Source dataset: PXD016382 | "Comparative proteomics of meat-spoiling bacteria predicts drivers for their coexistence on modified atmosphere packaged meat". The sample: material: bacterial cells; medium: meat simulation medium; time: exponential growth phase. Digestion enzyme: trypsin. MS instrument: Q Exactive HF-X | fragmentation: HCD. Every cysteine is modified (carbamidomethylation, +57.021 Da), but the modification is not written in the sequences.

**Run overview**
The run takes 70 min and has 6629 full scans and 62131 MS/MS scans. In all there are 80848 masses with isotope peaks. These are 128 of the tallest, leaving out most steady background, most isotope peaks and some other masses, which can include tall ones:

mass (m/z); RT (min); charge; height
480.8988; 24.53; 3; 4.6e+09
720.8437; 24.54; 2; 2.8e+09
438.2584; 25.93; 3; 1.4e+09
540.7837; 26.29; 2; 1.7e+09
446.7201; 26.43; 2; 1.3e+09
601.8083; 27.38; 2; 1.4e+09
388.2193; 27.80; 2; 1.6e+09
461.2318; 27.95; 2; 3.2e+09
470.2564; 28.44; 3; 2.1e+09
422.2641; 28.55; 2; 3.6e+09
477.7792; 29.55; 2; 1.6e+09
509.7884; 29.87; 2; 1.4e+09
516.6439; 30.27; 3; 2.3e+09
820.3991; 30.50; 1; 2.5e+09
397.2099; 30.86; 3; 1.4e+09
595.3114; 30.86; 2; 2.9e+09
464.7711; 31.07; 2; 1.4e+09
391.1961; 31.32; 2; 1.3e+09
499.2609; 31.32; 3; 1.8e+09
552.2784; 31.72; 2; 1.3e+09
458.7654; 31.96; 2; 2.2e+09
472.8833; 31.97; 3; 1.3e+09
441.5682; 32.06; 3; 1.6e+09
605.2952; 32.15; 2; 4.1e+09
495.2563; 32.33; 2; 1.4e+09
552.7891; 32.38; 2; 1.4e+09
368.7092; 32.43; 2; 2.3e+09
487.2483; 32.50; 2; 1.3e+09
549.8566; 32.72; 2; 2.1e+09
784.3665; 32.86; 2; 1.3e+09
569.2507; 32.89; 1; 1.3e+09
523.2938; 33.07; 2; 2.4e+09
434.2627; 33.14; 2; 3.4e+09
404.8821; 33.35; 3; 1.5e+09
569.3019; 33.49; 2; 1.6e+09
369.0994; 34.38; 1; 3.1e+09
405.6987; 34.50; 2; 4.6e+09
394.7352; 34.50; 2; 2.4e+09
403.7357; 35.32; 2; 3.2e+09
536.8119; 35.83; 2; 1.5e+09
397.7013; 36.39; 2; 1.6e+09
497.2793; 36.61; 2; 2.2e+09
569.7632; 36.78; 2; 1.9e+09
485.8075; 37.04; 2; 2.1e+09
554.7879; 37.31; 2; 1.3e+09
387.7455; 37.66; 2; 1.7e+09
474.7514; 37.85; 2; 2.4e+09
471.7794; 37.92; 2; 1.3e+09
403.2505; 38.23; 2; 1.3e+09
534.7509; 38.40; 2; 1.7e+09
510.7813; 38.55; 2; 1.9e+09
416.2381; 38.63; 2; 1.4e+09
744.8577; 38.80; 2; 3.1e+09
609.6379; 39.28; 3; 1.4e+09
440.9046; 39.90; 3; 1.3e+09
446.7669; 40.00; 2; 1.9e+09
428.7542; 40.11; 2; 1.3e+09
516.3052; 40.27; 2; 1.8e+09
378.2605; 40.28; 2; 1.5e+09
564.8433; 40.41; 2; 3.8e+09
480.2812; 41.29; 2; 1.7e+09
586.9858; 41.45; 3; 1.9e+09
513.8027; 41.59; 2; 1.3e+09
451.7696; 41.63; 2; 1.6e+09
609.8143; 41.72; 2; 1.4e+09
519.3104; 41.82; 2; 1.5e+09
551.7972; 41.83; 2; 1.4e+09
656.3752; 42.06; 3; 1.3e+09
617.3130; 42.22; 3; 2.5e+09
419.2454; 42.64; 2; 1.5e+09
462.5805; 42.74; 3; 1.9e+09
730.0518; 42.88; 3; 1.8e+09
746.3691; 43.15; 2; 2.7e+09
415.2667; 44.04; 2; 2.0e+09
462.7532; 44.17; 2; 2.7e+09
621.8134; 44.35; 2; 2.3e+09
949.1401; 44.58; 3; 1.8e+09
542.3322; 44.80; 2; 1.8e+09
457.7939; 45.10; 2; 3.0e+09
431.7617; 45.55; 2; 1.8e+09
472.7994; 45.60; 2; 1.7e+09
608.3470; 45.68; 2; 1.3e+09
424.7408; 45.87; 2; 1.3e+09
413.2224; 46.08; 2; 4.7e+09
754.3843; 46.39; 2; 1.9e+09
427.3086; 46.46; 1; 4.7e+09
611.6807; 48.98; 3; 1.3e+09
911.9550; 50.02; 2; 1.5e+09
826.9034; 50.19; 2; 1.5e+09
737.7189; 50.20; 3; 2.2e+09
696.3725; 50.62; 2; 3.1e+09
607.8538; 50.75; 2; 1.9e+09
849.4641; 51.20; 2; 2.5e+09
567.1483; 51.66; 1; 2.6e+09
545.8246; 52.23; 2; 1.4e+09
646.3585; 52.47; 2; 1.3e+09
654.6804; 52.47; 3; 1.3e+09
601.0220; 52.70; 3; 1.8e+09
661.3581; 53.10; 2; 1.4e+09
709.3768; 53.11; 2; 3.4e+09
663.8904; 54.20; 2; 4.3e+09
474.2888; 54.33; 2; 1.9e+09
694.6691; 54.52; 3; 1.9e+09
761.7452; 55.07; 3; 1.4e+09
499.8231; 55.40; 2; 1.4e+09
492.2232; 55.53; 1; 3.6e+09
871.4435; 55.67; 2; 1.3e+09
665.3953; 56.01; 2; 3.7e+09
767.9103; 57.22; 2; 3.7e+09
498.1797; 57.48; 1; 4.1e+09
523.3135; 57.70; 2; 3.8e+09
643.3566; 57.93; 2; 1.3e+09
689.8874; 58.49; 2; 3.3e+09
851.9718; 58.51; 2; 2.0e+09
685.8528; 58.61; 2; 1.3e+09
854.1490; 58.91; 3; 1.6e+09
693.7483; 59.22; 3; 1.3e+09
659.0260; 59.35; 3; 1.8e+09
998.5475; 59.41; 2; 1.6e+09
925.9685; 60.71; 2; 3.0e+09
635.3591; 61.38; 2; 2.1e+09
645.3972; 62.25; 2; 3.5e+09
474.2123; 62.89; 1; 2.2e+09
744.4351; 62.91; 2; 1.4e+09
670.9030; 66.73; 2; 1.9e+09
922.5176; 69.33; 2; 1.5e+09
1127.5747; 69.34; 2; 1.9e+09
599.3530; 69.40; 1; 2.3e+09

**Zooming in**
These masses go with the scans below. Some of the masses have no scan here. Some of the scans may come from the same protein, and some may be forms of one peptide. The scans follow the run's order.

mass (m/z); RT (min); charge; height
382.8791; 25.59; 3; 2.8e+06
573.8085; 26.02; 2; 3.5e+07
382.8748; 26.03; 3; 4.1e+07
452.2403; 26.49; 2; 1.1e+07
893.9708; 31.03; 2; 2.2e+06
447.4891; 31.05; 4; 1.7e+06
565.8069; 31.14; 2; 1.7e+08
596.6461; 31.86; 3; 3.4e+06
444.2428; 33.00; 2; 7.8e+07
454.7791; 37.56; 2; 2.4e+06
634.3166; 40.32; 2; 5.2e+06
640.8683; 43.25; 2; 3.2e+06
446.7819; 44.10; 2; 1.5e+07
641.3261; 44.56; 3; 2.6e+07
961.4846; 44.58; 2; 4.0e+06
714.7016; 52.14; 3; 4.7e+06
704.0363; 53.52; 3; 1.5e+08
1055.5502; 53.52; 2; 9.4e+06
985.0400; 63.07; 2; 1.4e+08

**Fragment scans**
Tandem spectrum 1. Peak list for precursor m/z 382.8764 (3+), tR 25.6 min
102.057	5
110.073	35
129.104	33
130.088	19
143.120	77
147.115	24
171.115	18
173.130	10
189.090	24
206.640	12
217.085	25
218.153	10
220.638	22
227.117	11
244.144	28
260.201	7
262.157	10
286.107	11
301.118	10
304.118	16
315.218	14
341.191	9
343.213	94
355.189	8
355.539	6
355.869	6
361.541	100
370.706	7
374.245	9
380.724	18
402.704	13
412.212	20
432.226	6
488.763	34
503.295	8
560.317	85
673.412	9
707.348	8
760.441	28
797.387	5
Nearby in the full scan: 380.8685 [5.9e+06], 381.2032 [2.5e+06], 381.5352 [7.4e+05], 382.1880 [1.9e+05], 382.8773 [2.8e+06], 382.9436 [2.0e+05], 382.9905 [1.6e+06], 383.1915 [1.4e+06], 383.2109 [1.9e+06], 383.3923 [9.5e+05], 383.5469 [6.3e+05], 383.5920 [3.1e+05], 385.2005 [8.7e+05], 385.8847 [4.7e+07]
Fragment ions: {"102.057": "immonium E", "129.104": "y1-H2O", "130.088": "y1-NH3", "147.115": "y1", "220.638": "b4^2", "227.117": "b2-NH3", "244.144": "b2", "260.201": "y2", "301.118": "int GEN", "315.218": "a3", "343.213": "b3", "361.541": "parent-CH4SO^3", "370.706": "y7-CH4SO^2", "374.245": "y3", "402.704": "y7^2", "560.317": "y5", "707.348": "y6"}
Assignment: SRVPM(ox)GENLK
Confidence: 0.99
Source protein: 2,3-bisphosphoglycerate-dependent phosphoglycerate mutase (gpmA, A0AAW9K2P9)

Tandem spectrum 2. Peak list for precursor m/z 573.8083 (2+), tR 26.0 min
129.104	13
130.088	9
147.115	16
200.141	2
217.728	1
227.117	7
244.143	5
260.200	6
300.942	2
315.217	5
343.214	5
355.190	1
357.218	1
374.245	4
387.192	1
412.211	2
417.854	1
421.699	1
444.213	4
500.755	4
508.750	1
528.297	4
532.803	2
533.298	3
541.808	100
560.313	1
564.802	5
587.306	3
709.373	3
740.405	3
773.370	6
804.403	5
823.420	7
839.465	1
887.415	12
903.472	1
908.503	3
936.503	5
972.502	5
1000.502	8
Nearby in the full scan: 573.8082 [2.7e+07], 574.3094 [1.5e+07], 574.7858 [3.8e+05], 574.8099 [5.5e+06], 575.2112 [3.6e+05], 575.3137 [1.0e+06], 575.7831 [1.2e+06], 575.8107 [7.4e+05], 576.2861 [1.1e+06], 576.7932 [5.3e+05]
The same neutral mass as scan 1, in a different charge state and at about the same time. Shared peaks include that scan's b2, b3, y1, y2, y3 and y5.
Fragment ions: {"129.104": "y1-H2O", "130.088": "y1-NH3", "147.115": "y1", "227.117": "b2-NH3", "244.143": "b2", "260.200": "y2", "315.217": "a3", "343.214": "b3", "357.218": "y3-NH3", "374.245": "y3", "387.192": "b7^2", "444.213": "b8^2", "500.755": "b9^2", "541.808": "parent-CH4SO^2", "560.313": "y5", "564.802": "parent-H2O^2", "587.306": "b5", "709.373": "b7-CH4SO", "740.405": "y7-CH4SO", "773.370": "b7", "804.403": "y7", "823.420": "b8-CH4SO", "887.415": "b8", "903.472": "y8", "936.503": "b9-CH4SO", "972.502": "a9", "1000.502": "b9"}
Assignment: SRVPM(ox)GENLK
Confidence: 0.99
Source protein: 2,3-bisphosphoglycerate-dependent phosphoglycerate mutase (gpmA, A0AAW9K2P9)

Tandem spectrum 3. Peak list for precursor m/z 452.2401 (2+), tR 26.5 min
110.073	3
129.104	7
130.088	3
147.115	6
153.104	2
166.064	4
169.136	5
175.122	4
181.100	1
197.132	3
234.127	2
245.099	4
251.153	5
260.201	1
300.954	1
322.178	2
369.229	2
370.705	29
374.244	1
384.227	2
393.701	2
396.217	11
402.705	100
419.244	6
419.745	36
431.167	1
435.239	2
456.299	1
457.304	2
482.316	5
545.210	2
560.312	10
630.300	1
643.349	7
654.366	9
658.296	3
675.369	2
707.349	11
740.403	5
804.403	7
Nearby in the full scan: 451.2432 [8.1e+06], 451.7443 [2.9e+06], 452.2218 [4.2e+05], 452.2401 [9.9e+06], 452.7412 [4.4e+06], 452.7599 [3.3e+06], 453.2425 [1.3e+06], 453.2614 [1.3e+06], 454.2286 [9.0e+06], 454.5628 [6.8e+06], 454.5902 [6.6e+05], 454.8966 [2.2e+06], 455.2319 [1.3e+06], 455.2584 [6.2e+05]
Compared with scan 2, this peptide measures about 243.14 Da lighter. Shared peaks include that scan's y1, y2, y3, y5 and y7.
Fragment ions: {"129.104": "y1-H2O", "130.088": "y1-NH3", "147.115": "y1", "169.136": "a2", "197.132": "b2", "245.099": "int PM(ox)", "260.201": "y2", "370.705": "y7-CH4SO^2", "374.244": "y3", "393.701": "y7-H2O^2", "402.705": "y7^2", "431.167": "int PM(ox)GE", "545.210": "int PM(ox)GEN", "560.312": "y5", "643.349": "y6-CH4SO", "658.296": "int PM(ox)GENL", "707.349": "y6", "740.403": "y7-CH4SO", "804.403": "y7"}
Assignment: VPM(ox)GENLK
Confidence: 0.99
Source protein: 2,3-bisphosphoglycerate-dependent phosphoglycerate mutase (gpmA, A0AAW9K2P9)

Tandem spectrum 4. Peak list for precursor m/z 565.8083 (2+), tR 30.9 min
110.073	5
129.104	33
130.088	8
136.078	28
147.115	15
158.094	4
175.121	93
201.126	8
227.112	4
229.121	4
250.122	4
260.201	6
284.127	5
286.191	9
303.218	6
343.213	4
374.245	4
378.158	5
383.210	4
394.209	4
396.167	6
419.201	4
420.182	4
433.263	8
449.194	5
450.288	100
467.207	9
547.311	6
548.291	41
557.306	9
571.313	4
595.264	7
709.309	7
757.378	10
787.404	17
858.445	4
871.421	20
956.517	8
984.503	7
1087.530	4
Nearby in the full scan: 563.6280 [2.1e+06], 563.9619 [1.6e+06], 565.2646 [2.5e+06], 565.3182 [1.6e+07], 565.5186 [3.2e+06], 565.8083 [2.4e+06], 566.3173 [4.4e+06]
Relative to scan 2, this peptide measures about 16.00 Da lighter. The peaks in common include scan 2's b3, y1, y2 and y3. Shifted by that mass: that scan's b5 to 571.313, b7 to 757.378, b8 to 871.421, b9 to 984.503.
Fragment ions: {"129.104": "y1-H2O", "130.088": "y1-NH3", "147.115": "y1", "260.201": "y2", "343.213": "b3", "374.245": "y3", "571.313": "b5", "757.378": "b7", "871.421": "b8", "956.517": "a9", "984.503": "b9"}
Assignment: SRVPMGENLK
Confidence: 0.90
Source protein: 2,3-bisphosphoglycerate-dependent phosphoglycerate mutase (gpmA, A0AAW9K2P9)

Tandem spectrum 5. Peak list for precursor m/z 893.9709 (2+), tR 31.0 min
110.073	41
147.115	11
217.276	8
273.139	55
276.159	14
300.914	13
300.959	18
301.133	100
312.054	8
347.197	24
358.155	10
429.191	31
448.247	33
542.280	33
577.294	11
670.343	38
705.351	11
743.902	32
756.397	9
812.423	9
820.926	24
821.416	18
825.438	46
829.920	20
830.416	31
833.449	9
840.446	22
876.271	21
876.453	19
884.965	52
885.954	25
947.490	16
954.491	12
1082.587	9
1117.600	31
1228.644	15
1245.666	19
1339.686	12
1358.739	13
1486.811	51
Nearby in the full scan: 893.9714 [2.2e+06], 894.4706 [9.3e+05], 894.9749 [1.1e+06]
Fragment ions: {"110.073": "immonium H", "147.115": "y1", "273.139": "a2", "276.159": "y2", "301.133": "b2", "347.197": "y3", "358.155": "b3", "429.191": "b4", "448.247": "y4", "542.280": "b5", "577.294": "y5", "670.343": "b6", "705.351": "y6", "743.902": "y14^2", "756.397": "b14^2", "825.438": "y15^2", "833.449": "y7", "840.446": "b8", "884.965": "parent-H2O^2", "947.490": "y8", "954.491": "b9", "1082.587": "b10", "1117.600": "y10", "1228.644": "y11-NH3", "1245.666": "y11", "1339.686": "b12", "1358.739": "y12", "1486.811": "y14"}
Assignment: HYGALQGLNKQETAEK
Confidence: 0.99
Source protein: 2,3-bisphosphoglycerate-dependent phosphoglycerate mutase (gpmA, A0AAW9K2P9)

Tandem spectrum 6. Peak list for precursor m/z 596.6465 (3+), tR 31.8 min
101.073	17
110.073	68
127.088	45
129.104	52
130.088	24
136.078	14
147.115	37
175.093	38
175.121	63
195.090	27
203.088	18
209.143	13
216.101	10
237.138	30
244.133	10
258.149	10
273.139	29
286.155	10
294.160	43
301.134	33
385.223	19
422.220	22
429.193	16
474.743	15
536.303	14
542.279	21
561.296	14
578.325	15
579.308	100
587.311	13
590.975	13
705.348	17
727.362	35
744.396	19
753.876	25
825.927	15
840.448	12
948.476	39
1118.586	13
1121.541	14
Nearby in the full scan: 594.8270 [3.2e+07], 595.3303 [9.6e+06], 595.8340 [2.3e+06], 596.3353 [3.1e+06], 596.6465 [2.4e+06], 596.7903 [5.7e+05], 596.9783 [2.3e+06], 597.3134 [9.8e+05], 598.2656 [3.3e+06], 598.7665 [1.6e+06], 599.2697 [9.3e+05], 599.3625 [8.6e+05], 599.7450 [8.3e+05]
Relative to scan 5, the neutral mass is about 0.99 Da heavier. Shared peaks include scan 5's b2, b4, b5, b8, y1 and y6. Moved by the same mass, divided by the ion's charge: that scan's y8 to 948.476, y10 to 1118.586, y14^2 to 744.396, y15^2 to 825.927.
Fragment ions: {"101.073": "immonium Q", "110.073": "immonium H", "129.104": "y1-H2O", "130.088": "y1-NH3", "136.078": "immonium Y", "147.115": "y1", "258.149": "y2-H2O", "273.139": "a2", "301.134": "b2", "429.193": "b4", "474.743": "y8^2", "542.279": "b5", "705.348": "y6", "727.362": "b7", "744.396": "y14^2", "825.927": "y15^2", "840.448": "b8", "948.476": "y8", "1118.586": "y10"}
Assignment: HYGALQGLN(deam)KQETAEK
Confidence: 0.95
Source protein: 2,3-bisphosphoglycerate-dependent phosphoglycerate mutase (gpmA, A0AAW9K2P9)

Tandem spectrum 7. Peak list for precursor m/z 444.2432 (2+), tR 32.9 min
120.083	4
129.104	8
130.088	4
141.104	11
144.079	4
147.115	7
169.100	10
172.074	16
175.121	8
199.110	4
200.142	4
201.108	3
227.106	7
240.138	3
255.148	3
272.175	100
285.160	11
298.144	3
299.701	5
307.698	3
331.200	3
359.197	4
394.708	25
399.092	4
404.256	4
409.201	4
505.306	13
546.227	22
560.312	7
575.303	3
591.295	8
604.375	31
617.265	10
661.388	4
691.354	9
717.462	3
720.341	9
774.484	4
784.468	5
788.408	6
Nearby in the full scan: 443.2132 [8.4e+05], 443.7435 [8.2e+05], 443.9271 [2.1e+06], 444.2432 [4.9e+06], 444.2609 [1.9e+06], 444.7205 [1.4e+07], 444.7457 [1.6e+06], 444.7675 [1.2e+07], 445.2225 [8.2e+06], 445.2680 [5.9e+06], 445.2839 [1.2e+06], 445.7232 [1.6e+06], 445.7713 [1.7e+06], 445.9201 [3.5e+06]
Compared with scan 3, the neutral mass is about 15.99 Da lighter. The peaks in common include scan 3's y1 and y5. Moved by the same mass, divided by the ion's charge: that scan's y6 to 691.354, y7 to 788.408, y7^2 to 394.708.
Fragment ions: {"129.104": "y1-H2O", "130.088": "y1-NH3", "147.115": "y1", "394.708": "y7^2", "560.312": "y5", "691.354": "y6", "788.408": "y7"}
Assignment: VPMGENLK
Confidence: 0.90
Source protein: 2,3-bisphosphoglycerate-dependent phosphoglycerate mutase (gpmA, A0AAW9K2P9)
Likely also present: NGIVTSAVK, 2+, precursor 444.77. Ions: b2 172.074, b3 285.160, y4 404.256, y5 505.306, y6 604.375, y7 717.462, y8 774.484

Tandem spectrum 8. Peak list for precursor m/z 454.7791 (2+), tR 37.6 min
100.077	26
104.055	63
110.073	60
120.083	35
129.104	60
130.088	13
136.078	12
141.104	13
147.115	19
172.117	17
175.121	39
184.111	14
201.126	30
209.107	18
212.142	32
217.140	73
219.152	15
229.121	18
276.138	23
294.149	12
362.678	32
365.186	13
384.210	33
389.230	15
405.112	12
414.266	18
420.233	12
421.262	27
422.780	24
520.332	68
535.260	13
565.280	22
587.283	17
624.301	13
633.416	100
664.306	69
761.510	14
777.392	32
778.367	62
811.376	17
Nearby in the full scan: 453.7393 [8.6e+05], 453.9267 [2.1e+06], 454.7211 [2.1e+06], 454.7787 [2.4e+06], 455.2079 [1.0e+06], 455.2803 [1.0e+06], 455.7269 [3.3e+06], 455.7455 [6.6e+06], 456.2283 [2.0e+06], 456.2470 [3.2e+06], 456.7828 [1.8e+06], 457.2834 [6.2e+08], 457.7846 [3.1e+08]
Fragment ions: {"104.055": "immonium M", "120.083": "immonium F", "175.121": "y1", "212.142": "b2-CH4SO", "276.138": "b2", "389.230": "b3", "421.262": "y3", "422.780": "parent-CH4SO^2", "520.332": "y4", "633.416": "y5", "761.510": "y6"}
Assignment: M(ox)KLVFVR
Confidence: 0.99
Source protein: 2,3-bisphosphoglycerate-dependent phosphoglycerate mutase (gpmA, A0AAW9K2P9)

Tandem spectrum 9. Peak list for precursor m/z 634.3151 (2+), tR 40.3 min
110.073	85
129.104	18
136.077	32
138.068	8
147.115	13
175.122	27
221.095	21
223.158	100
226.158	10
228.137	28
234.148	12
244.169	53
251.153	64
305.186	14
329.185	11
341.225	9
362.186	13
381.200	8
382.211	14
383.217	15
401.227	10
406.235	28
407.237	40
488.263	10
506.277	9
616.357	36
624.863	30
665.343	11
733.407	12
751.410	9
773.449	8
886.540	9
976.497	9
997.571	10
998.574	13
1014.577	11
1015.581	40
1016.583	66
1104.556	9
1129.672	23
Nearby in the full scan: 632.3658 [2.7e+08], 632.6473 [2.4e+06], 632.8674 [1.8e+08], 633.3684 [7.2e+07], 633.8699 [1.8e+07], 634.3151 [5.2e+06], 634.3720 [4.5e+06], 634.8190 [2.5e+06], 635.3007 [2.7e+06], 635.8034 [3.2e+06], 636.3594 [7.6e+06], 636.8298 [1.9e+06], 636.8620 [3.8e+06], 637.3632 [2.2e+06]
Fragment ions: {"136.077": "immonium Y", "175.122": "y1", "221.095": "b2", "506.277": "y3", "733.407": "y5", "976.497": "y7", "1104.556": "y9"}
Assignment: YGADQVQLW(diox)R
Confidence: 0.40
Source protein: 2,3-bisphosphoglycerate-dependent phosphoglycerate mutase (gpmA, A0AAW9K2P9), if the peptide is right

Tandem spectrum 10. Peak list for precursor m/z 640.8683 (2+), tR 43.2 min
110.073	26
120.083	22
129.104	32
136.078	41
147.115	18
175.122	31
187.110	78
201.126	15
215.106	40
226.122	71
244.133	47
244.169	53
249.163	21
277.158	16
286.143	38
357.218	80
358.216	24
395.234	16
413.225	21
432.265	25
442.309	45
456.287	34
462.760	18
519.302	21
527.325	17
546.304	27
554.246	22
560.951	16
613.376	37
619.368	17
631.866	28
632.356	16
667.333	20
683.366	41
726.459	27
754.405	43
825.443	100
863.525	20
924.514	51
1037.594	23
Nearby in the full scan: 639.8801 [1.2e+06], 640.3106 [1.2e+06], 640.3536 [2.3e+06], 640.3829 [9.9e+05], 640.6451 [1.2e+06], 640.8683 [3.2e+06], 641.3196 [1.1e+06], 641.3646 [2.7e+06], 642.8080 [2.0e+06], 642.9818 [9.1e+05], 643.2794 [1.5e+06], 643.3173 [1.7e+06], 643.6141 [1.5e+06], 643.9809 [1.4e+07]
Fragment ions: {"110.073": "immonium H", "175.122": "y1", "201.126": "int SL", "226.122": "b2-H2O", "244.133": "b2", "357.218": "b3", "358.216": "y3-NH3", "413.225": "y8^2", "456.287": "b4", "462.760": "y9^2", "519.302": "y10^2", "527.325": "b5", "546.304": "y5", "631.866": "parent-H2O^2", "632.356": "parent-NH3^2", "683.366": "y6", "754.405": "y7", "825.443": "y8", "924.514": "y9", "1037.594": "y10"}
Assignment: (carb)-TVLVAAHGNSLR
Confidence: 0.90
Source protein: 2,3-bisphosphoglycerate-dependent phosphoglycerate mutase (gpmA, A0AAW9K2P9)

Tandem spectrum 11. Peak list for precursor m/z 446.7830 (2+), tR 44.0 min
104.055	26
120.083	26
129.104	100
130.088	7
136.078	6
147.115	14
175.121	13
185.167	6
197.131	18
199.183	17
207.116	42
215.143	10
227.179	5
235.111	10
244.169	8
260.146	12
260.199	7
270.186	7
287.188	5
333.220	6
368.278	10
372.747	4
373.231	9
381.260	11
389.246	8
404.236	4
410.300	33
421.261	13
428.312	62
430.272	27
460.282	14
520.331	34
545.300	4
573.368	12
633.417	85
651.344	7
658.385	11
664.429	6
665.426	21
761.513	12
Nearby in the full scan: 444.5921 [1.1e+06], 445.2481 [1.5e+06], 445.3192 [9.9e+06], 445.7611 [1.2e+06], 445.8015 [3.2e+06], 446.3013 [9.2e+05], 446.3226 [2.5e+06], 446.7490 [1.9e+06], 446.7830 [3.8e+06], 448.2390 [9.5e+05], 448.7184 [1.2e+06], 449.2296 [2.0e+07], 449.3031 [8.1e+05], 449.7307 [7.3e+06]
Relative to scan 8, the neutral mass is about 15.99 Da lighter. Shared peaks include scan 8's y1, y3, y4, y5 and y6. Shifted by that mass: scan 8's b2 to 260.146, b3 to 373.231.
Fragment ions: {"104.055": "immonium M", "120.083": "immonium F", "175.121": "y1", "260.146": "b2", "372.747": "y6-NH3^2", "373.231": "b3", "381.260": "y6^2", "404.236": "y3-NH3", "421.261": "y3", "520.331": "y4", "633.417": "y5", "761.513": "y6"}
Assignment: MKLVFVR
Confidence: 0.99
Source protein: 2,3-bisphosphoglycerate-dependent phosphoglycerate mutase (gpmA, A0AAW9K2P9)
Likely also present: SFLDPSVK, 2+, precursor 446.75. Ions: y1 147.115, b2 235.111, y3 333.220, y4 430.272, y5 545.300, y6 658.385

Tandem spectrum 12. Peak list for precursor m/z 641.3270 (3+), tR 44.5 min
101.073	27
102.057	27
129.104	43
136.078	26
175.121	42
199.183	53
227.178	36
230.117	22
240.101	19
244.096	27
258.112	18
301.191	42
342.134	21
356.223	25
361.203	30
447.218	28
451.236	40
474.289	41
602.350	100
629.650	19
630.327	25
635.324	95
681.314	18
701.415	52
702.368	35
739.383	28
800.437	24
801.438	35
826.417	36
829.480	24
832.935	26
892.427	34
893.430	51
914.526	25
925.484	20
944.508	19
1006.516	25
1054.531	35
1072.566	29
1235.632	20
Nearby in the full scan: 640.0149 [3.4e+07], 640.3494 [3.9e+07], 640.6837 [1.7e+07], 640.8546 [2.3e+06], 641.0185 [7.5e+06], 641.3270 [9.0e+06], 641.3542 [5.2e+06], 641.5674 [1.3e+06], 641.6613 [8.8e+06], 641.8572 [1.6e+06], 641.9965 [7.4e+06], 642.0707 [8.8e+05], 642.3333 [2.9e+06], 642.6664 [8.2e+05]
Fragment ions: {"101.073": "a1", "102.057": "immonium E", "136.078": "immonium Y", "175.121": "y1", "230.117": "a2", "240.101": "b2-H2O", "244.096": "int DQ", "258.112": "b2", "342.134": "b3-NH3", "361.203": "y2", "474.289": "y3", "602.350": "y4", "635.324": "parent-H2O^3", "701.415": "y5", "829.480": "y6", "832.935": "y14^2", "944.508": "y7", "1072.566": "y9", "1235.632": "y10"}
Assignment: QETAEKYGADQVQLWR
Confidence: 0.99
Source protein: 2,3-bisphosphoglycerate-dependent phosphoglycerate mutase (gpmA, A0AAW9K2P9)
Likely also present: HAEIPTNEILVATNNPGK, 3+, precursor 640.02. Ions: y3 301.191, b4 451.236, y6 630.327, y8 800.437, b8 892.427

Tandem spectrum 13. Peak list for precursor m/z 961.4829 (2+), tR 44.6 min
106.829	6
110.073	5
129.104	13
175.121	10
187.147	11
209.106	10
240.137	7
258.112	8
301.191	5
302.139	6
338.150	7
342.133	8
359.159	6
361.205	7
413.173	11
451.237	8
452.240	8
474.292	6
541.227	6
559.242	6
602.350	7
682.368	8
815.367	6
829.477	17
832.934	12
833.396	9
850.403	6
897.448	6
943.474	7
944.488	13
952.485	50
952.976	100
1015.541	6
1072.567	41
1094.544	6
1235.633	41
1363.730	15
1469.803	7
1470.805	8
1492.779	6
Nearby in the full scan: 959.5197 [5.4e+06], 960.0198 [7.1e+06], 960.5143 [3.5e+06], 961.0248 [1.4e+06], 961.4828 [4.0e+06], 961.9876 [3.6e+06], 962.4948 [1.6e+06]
The same neutral mass as scan 12, at another charge and at about the same time. Shared peaks include scan 12's y1, y2, y3, y4, y6, y9, y10 and y14^2.
Fragment ions: {"175.121": "y1", "258.112": "b2", "302.139": "int ETA", "342.133": "b3-NH3", "359.159": "b3", "361.205": "y2", "413.173": "b4-NH3", "474.292": "y3", "541.227": "b5-H2O", "559.242": "b5", "602.350": "y4", "682.368": "y11^2", "829.477": "y6", "832.934": "y14^2", "850.403": "b7", "897.448": "y15^2", "952.485": "parent-H2O^2", "952.976": "parent-NH3^2", "1015.541": "y8", "1072.567": "y9", "1235.633": "y10", "1363.730": "y11", "1492.779": "y12"}
Assignment: QETAEKYGADQVQLWR
Confidence: 0.90
Source protein: 2,3-bisphosphoglycerate-dependent phosphoglycerate mutase (gpmA, A0AAW9K2P9)

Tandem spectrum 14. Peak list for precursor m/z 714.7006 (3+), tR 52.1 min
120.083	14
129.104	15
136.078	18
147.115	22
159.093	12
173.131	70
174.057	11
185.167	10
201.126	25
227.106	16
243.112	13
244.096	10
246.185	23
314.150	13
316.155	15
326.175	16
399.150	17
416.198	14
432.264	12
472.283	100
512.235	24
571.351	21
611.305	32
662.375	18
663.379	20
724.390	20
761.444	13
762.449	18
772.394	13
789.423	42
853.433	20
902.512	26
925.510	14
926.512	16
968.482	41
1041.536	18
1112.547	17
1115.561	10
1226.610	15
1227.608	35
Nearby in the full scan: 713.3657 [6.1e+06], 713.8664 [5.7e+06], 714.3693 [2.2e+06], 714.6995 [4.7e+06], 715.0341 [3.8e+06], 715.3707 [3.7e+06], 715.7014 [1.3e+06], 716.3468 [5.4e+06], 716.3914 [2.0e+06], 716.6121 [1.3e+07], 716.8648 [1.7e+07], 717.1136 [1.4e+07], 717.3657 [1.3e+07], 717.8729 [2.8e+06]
Fragment ions: {"129.104": "y1-H2O", "147.115": "y1", "159.093": "immonium W", "227.106": "int PE", "244.096": "int DQ", "246.185": "y2", "326.175": "int VPE", "399.150": "b3", "472.283": "y4", "512.235": "b4", "571.351": "y5", "611.305": "b5", "724.390": "b6", "772.394": "y6-NH3", "789.423": "y6", "853.433": "b7", "902.512": "y7"}
Assignment: TCHIVLEGSDQLW(diox)VPEVK
Confidence: 0.90
Source protein: 2,3-bisphosphoglycerate-dependent phosphoglycerate mutase (gpmA, A0AAW9K2P9)

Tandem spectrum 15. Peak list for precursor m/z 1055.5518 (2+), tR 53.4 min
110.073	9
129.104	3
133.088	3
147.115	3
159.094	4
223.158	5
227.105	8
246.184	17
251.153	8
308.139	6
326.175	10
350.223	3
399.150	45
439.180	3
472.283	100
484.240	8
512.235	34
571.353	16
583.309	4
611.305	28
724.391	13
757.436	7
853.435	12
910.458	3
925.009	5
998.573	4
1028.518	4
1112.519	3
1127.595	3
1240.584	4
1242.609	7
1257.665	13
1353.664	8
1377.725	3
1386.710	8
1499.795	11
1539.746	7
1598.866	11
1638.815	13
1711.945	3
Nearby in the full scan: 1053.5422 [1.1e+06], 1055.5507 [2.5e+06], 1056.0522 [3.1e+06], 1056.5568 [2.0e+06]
Against scan 14, this peptide measures about 31.99 Da lighter. The peaks in common include scan 14's b4, b5, b6, b7, y1, y2, y4 and y5. Moved by the same mass: scan 14's y6 to 757.436.
Fragment ions: {"110.073": "immonium H", "129.104": "y1-H2O", "147.115": "y1", "159.094": "immonium W", "223.158": "int HI-CO", "227.105": "int PE", "246.184": "y2", "251.153": "int HI", "326.175": "int VPE", "350.223": "int HIV", "399.150": "b3", "472.283": "y4", "484.240": "a4", "512.235": "b4", "571.353": "y5", "583.309": "a5", "611.305": "b5", "724.391": "b6", "757.436": "y6", "853.435": "b7", "910.458": "b8", "925.009": "y16^2", "998.573": "y8", "1112.519": "b10", "1240.584": "b11", "1257.665": "y11", "1353.664": "b12", "1386.710": "y12", "1499.795": "y13", "1539.746": "b13", "1598.866": "y14", "1638.815": "b14", "1711.945": "y15"}
Assignment: TCHIVLEGSDQLWVPEVK
Confidence: 0.99
Source protein: 2,3-bisphosphoglycerate-dependent phosphoglycerate mutase (gpmA, A0AAW9K2P9)

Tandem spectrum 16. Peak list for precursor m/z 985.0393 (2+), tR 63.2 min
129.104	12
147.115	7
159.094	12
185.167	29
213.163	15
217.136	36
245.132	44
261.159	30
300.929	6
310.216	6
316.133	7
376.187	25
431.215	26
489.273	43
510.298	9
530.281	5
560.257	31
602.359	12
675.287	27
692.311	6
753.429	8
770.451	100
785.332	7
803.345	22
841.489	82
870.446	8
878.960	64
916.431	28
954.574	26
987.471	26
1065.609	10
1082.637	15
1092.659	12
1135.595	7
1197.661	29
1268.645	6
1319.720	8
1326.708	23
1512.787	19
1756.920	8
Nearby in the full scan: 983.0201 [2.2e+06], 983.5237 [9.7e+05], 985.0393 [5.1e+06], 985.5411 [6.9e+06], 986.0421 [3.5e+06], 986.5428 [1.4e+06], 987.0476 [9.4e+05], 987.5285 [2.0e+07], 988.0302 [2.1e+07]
Fragment ions: {"129.104": "y1-H2O", "147.115": "y1", "159.094": "immonium W", "185.167": "a2", "213.163": "b2", "217.136": "int PF-CO", "245.132": "int PF", "261.159": "y2", "310.216": "b3", "316.133": "int WE", "376.187": "y3", "431.215": "int PFW", "489.273": "y4", "510.298": "int PAILD", "560.257": "int PFWE", "602.359": "y5", "675.287": "int PFWED", "753.429": "y7-NH3", "770.451": "y7", "803.345": "int PFWEDQ", "841.489": "y8", "870.446": "y15-NH3^2", "878.960": "y15^2", "954.574": "y9", "1065.609": "y10-NH3", "1082.637": "y10", "1197.661": "y11", "1326.708": "y12", "1512.787": "y13", "1756.920": "y15"}
Assignment: VIPFWEDQIAPAILDNK
Confidence: 0.99
Source protein: 2,3-bisphosphoglycerate-dependent phosphoglycerate mutase (gpmA, A0AAW9K2P9)

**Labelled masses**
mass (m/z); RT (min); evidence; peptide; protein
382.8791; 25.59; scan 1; SRVPM(ox)GENLK; gpmA
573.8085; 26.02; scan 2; SRVPM(ox)GENLK; gpmA
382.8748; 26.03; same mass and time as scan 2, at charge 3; SRVPM(ox)GENLK; gpmA
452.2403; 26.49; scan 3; VPM(ox)GENLK; gpmA
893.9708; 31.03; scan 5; HYGALQGLNKQETAEK; gpmA
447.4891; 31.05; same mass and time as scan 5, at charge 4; HYGALQGLNKQETAEK; gpmA
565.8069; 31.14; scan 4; SRVPMGENLK; gpmA
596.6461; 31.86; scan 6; HYGALQGLN(deam)KQETAEK; gpmA
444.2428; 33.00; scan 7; VPMGENLK; gpmA
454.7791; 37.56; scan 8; M(ox)KLVFVR; gpmA
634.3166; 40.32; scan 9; YGADQVQLW(diox)R (only a guess); gpmA, if the peptide is right
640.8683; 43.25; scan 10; (carb)-TVLVAAHGNSLR; gpmA
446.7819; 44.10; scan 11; MKLVFVR; gpmA
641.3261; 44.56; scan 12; QETAEKYGADQVQLWR; gpmA
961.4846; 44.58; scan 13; QETAEKYGADQVQLWR; gpmA
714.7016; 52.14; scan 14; TCHIVLEGSDQLW(diox)VPEVK; gpmA
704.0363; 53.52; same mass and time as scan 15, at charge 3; TCHIVLEGSDQLWVPEVK; gpmA
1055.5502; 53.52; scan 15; TCHIVLEGSDQLWVPEVK; gpmA
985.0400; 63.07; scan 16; VIPFWEDQIAPAILDNK; gpmA

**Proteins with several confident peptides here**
- Scans 1, 2, 3, 4, 5, 6, 7, 8, 10, 11, 12, 13, 14, 15 and 16: 8 peptides of 2,3-bisphosphoglycerate-dependent phosphoglycerate mutase (gpmA, A0AAW9K2P9). These scans cover residues 1-7, 63-80, 88-113, 143-152 and 158-186 of its 227 residues. Scan 9 may belong here too.